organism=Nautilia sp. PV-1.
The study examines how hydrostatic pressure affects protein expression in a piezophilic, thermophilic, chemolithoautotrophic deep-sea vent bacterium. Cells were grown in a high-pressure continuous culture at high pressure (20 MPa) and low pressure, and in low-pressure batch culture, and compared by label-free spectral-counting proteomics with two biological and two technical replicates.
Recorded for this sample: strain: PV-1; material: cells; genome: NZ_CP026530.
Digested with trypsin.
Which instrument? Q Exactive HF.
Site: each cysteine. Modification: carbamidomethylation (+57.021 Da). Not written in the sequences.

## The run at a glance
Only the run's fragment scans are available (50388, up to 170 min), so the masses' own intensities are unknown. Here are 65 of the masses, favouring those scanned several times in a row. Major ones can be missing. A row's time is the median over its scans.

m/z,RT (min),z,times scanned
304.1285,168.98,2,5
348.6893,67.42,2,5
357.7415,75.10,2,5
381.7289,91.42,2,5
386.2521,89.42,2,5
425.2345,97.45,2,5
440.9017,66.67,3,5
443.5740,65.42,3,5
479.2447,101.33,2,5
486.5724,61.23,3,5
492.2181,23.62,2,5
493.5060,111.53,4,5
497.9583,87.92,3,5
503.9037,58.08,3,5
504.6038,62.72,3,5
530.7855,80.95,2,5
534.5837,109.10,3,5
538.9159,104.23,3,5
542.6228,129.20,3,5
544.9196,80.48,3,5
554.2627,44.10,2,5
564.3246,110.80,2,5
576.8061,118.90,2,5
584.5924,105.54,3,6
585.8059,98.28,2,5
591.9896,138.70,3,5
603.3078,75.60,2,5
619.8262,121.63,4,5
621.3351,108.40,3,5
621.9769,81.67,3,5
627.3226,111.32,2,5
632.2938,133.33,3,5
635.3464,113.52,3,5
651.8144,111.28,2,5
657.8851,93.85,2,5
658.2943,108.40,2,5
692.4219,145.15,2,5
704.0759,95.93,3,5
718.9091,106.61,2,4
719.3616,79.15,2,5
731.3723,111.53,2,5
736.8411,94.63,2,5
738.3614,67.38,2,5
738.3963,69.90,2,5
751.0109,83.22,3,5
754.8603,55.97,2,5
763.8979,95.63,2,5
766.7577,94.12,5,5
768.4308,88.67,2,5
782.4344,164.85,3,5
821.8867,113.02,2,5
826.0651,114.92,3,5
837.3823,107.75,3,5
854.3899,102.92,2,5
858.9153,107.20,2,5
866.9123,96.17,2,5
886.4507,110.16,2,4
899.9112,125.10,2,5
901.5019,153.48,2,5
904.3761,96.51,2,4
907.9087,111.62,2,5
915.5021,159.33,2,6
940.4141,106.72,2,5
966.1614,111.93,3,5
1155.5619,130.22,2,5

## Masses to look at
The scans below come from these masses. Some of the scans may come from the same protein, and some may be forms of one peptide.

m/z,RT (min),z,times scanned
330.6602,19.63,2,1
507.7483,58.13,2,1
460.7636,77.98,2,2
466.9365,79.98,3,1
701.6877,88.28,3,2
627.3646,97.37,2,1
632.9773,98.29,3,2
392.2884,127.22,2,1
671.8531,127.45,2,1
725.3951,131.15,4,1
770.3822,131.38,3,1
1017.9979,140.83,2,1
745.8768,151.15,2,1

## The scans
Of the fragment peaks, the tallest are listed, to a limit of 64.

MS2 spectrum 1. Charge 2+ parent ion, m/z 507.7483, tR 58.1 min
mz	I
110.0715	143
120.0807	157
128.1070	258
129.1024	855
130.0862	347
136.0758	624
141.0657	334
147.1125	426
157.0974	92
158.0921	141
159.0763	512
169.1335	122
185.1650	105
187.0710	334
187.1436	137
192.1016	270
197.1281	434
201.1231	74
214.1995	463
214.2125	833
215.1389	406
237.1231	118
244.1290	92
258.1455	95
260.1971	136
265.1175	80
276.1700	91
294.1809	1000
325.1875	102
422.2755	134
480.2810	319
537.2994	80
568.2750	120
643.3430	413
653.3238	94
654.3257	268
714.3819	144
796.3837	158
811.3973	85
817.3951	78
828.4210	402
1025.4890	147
Assignments:
- 147.1125: y1
- 260.1971: y2
- 480.2810: y4
- 643.3430: y5
- 714.3819: y6
- 828.4210: y7
- 187.0710: b2
- 129.1024: y1-H2O
- 130.0862: y1-NH3
- 811.3973: y7-NH3
- 159.0763: a2
- 136.0758: Y immonium
Likeliest peptide: GENAYGYLK (confidence 99%)

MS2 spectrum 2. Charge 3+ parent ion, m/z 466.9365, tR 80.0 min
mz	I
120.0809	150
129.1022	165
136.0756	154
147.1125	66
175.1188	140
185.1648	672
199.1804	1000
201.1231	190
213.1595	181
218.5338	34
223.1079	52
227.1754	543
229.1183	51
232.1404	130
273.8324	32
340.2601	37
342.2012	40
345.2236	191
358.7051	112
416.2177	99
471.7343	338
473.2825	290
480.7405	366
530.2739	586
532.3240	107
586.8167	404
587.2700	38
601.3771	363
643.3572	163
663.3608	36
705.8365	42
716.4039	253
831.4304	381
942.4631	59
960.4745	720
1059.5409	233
Assignments:
- 175.1188: y1
- 232.1404: y2
- 345.2236: y3
- 473.2825: y4
- 601.3771: y5
- 716.4039: y6
- 358.7051: y6++
- 831.4304: y7
- 416.2177: y7++
- 960.4745: y8
- 480.7405: y8++
- 1059.5409: y9
- 530.2739: y9++
- 586.8167: y10++
- 643.3572: y11++
- 227.1754: b2
- 340.2601: b3
- 942.4631: y8-H2O
- 471.7343: y8-H2O++
- 199.1804: a2
- 185.1648: internal LV-CO
- 201.1231: internal VE-CO
- 213.1595: internal LV
- 229.1183: internal VE
- 342.2012: internal LVE
Likeliest peptide: ILLVEDDKQLGR (confidence 99%)

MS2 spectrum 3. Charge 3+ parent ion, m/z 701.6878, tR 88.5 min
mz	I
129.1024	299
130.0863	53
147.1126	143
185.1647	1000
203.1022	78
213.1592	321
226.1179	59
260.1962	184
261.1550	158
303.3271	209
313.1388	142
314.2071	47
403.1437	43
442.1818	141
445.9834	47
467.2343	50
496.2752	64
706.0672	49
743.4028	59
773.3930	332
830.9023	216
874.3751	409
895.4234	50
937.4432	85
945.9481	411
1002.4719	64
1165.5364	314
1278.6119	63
Assignments: no assignments
Likeliest peptide: no reliable match

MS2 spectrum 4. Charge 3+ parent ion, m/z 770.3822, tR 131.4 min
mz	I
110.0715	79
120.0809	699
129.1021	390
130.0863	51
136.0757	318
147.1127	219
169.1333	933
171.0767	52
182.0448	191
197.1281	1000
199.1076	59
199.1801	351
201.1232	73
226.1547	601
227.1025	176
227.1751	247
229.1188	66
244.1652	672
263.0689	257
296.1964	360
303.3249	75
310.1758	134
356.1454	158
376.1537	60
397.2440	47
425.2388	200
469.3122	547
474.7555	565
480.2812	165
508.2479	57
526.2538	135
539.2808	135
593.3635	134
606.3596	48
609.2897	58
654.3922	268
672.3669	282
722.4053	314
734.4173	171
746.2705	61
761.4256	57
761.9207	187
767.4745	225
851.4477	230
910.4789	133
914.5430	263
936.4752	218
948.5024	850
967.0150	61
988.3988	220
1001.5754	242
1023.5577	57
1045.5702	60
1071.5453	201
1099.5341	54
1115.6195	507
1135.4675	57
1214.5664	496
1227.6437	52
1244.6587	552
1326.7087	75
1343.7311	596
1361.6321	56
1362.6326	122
Assignments:
- 147.1127: y1
- 310.1758: y2
- 480.2812: y4
- 593.3635: y5
- 722.4053: y6
- 851.4477: y7
- 948.5024: y8
- 474.7555: y8++
- 606.3596: b5
- 734.4173: b6
- 936.4752: b8
- 1099.5341: b9
- 1214.5664: b10
- 1361.6321: b11
- 129.1021: y1-H2O
- 130.0863: y1-NH3
- 539.2808: y9-H2O++
- 1071.5453: a9
- 356.1454: internal PEE
- 110.0715: H immonium
- 120.0809: F immonium
- 136.0757: Y immonium
Likeliest peptide: VLIE[Methyl]HQSDYDFPEELGLYK (confidence 30%)

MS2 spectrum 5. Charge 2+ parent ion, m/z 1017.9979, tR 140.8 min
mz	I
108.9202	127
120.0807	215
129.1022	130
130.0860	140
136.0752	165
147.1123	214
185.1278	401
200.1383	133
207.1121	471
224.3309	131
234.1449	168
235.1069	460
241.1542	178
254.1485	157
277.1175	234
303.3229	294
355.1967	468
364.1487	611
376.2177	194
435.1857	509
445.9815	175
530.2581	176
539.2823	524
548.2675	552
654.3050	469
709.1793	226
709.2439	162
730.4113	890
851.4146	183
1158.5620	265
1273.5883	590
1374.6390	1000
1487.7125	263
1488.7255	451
Assignments:
- 147.1123: y1
- 234.1449: y2
- 376.2177: y4
- 539.2823: y5
- 654.3050: y6
- 1158.5620: y10
- 1273.5883: y11
- 1374.6390: y12
- 1487.7125: y13
- 185.1278: b2
- 548.2675: b5
- 129.1022: y1-H2O
- 130.0860: y1-NH3
- 254.1485: b3-H2O
- 530.2581: b5-H2O
- 207.1121: internal SF-CO
- 235.1069: internal SF
- 277.1175: internal FE
- 364.1487: internal SFE
- 435.1857: internal ASFE
- 120.0807: F immonium
- 136.0752: Y immonium
- 1488.7255: y13 isotope
Likeliest peptide: IASFEITDYDLIDYAASK (confidence 99%)

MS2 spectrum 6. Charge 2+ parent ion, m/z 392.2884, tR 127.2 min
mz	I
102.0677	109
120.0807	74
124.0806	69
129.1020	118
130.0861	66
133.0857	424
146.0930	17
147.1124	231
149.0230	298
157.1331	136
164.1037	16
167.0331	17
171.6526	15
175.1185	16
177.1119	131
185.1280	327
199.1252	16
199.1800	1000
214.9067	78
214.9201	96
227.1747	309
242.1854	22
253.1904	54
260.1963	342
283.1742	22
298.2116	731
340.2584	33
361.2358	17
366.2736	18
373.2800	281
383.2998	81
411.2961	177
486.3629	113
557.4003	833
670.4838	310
Assignments:
- 147.1124: y1
- 260.1963: y2
- 373.2800: y3
- 486.3629: y4
- 557.4003: y5
- 670.4838: y6
- 227.1747: b2
- 298.2116: b3
- 411.2961: b4
- 129.1020: y1-H2O
- 130.0861: y1-NH3
- 242.1854: y2-H2O
- 199.1800: a2
- 383.2998: a4
- 157.1331: internal LA-CO
- 185.1280: internal LA
- 340.2584: internal ILL
Likeliest peptide: LLAILLK (confidence 99%)

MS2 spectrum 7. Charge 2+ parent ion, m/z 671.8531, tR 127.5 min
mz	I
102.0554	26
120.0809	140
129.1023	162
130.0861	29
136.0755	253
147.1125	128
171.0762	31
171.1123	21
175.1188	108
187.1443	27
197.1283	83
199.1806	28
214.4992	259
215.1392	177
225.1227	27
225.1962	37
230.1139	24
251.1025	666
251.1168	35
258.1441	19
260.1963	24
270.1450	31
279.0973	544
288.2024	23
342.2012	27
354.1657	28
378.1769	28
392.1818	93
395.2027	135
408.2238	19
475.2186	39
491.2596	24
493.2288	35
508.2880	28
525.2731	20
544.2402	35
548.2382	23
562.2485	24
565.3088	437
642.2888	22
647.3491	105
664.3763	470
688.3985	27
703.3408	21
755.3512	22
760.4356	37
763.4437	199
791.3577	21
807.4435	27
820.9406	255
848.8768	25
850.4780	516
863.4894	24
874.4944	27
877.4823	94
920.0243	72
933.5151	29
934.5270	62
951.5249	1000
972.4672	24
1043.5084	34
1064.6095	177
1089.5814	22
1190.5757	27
Assignments:
- 175.1188: y1
- 395.2027: y3
- 508.2880: y4
- 565.3088: y5
- 664.3763: y6
- 763.4437: y7
- 850.4780: y8
- 951.5249: y9
- 1064.6095: y10
- 279.0973: b2
- 392.1818: b3
- 493.2288: b4
- 378.1769: y3-NH3
- 491.2596: y4-NH3
- 647.3491: y6-NH3
- 933.5151: y9-H2O
- 475.2186: b4-H2O
- 562.2485: b5-H2O
- 251.1025: a2
- 171.1123: internal GI
- 187.1443: internal IT-CO
- 197.1283: internal IT-H2O
- 215.1392: internal IT
- 136.0755: Y immonium
Likeliest peptide: DYITSVVGIGYR (confidence 99%)

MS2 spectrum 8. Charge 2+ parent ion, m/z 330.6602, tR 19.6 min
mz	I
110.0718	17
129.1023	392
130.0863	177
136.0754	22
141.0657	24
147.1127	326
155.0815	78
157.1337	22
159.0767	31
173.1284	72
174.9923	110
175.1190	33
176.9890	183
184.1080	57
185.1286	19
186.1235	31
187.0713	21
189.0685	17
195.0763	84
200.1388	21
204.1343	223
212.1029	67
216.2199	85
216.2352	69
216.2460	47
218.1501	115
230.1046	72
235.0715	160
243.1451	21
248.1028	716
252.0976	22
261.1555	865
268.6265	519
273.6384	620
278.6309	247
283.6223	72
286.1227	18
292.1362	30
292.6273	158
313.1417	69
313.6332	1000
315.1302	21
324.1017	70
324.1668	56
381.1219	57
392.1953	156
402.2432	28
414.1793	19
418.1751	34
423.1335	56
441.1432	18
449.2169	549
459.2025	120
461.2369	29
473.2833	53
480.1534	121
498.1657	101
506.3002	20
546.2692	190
Assignments:
- 147.1127: y1
- 204.1343: y2
- 261.1555: y3
- 392.1953: y4
- 449.2169: y5
- 546.2692: y6
- 273.6384: y6++
- 212.1029: b2
- 129.1023: y1-H2O
- 130.0863: y1-NH3
- 186.1235: y2-H2O
- 243.1451: y3-H2O
- 195.0763: b2-NH3
- 252.0976: b3-NH3
- 184.1080: a2
- 286.1227: internal PGM
Likeliest peptide: NPGMGGK (confidence 98%)

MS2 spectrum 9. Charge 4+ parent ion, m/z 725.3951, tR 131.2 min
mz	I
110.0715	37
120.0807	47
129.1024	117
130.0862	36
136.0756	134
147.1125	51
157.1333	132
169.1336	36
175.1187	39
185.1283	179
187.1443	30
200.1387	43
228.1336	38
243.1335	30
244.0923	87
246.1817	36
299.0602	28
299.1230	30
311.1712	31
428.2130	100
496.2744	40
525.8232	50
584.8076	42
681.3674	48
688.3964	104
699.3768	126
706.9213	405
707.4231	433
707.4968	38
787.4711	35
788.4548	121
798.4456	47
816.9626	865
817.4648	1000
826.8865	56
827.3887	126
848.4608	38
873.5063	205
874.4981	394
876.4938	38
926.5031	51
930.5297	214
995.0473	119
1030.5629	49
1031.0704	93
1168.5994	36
Assignments: no assignments
Likeliest peptide: none found

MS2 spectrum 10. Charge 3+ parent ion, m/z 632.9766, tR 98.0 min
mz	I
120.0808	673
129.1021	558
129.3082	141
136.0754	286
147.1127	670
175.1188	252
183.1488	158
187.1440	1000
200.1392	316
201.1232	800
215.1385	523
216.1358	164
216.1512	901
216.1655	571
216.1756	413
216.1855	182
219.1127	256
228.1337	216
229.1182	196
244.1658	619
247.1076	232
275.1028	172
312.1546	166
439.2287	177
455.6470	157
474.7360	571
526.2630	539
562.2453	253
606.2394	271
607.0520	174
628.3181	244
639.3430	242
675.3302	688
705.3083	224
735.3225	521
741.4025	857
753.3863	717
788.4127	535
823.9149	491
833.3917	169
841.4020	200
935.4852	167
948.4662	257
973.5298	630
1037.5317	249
Assignments: no assignments
Likeliest peptide: not identified

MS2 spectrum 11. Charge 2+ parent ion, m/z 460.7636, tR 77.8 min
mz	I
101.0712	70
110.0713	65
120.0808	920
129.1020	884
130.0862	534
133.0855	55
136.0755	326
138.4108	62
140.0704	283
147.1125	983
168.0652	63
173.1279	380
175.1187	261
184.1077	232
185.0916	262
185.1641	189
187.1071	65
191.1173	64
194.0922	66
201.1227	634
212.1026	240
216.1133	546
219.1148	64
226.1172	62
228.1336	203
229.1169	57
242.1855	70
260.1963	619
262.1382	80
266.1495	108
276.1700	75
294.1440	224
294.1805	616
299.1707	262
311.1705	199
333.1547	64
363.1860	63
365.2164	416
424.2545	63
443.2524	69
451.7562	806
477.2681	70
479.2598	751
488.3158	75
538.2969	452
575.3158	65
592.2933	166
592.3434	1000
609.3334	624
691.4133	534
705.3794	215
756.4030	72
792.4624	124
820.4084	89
Assignments: no assignments
Likeliest peptide: unidentified

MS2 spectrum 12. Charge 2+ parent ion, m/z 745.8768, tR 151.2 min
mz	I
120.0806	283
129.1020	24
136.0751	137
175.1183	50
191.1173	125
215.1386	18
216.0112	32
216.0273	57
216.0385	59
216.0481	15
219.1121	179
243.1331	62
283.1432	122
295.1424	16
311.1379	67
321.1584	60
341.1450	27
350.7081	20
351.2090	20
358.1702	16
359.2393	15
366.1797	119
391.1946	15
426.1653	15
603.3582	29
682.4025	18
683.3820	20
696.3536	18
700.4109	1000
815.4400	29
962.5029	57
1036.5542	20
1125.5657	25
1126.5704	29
Assignments:
- 175.1183: y1
- 359.2393: y3
- 603.3582: y5
- 700.4109: y6
- 350.7081: y6++
- 815.4400: y7
- 962.5029: y8
- 1125.5657: y9
- 219.1121: b2
- 366.1797: b3
- 683.3820: y6-NH3
- 191.1173: a2
- 283.1432: internal FY-CO
- 295.1424: internal FF
- 311.1379: internal FY
- 426.1653: internal YFD
- 120.0806: F immonium
- 136.0751: Y immonium
- 1126.5704: y9 isotope
Likeliest peptide: AFFYFDPPFAIR (confidence 99%)

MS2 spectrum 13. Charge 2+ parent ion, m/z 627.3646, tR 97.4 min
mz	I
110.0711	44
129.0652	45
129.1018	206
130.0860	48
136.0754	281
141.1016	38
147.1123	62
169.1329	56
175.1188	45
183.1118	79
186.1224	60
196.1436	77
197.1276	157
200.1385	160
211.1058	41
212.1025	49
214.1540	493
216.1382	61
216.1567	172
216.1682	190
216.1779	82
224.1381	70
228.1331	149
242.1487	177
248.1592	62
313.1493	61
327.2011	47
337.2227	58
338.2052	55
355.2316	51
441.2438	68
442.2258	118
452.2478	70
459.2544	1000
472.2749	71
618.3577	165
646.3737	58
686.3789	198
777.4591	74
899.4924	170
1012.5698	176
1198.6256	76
Assignments:
- 147.1123: y1
- 248.1592: y2
- 459.2544: y4
- 686.3789: y6
- 899.4924: y8
- 1012.5698: y9
- 242.1487: b2
- 355.2316: b3
- 129.1018: y1-H2O
- 130.0860: y1-NH3
- 441.2438: y4-H2O
- 442.2258: y4-NH3
- 224.1381: b2-H2O
- 337.2227: b3-H2O
- 338.2052: b3-NH3
- 452.2478: b4-NH3
- 777.4591: b7-H2O
- 214.1540: a2
- 618.3577: prec-H2O++
- 200.1385: internal LN-CO
- 212.1025: internal PN
- 228.1331: internal LN
- 313.1493: internal PNT
- 327.2011: internal LNV
Likeliest peptide: QILNVNIPNTK (confidence 99%)

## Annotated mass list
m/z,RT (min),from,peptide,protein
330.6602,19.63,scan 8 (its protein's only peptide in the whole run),NPGMGGK,atpE (rests on one peptide)
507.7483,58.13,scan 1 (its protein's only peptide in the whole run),GENAYGYLK,prfB (rests on one peptide)
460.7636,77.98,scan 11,no label,-
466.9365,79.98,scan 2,ILLVEDDKQLGR,"Two component transcriptional regulator, winged helix family (B9L7F7)"
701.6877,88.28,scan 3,no label,-
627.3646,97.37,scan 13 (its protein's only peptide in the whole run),QILNVNIPNTK,surE (rests on one peptide)
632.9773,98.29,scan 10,no label,-
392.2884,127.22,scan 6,LLAILLK,"Two component transcriptional regulator, winged helix family (B9L7F7)"
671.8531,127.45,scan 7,DYITSVVGIGYR,"Two component transcriptional regulator, winged helix family (B9L7F7)"
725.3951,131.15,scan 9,no label,-
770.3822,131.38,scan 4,VLIE[Methyl]HQSDYDFPEELGLYK (only a guess),"N6-adenine-specific methylase (B9L8E4), if the peptide is right"
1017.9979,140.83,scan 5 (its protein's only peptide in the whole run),IASFEITDYDLIDYAASK,N-acetylneuraminic acid synthetase (B9L6J4) (rests on one peptide)
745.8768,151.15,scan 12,AFFYFDPPFAIR,N6-adenine-specific methylase (B9L8E4)

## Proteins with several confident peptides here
- Scans 2, 6 and 7: 3 peptides of Two component transcriptional regulator, winged helix family (NAMH_0128, B9L7F7, Nautilia profundicola). These scans cover residues 3-14, 165-171 and 211-222 of its 226 residues.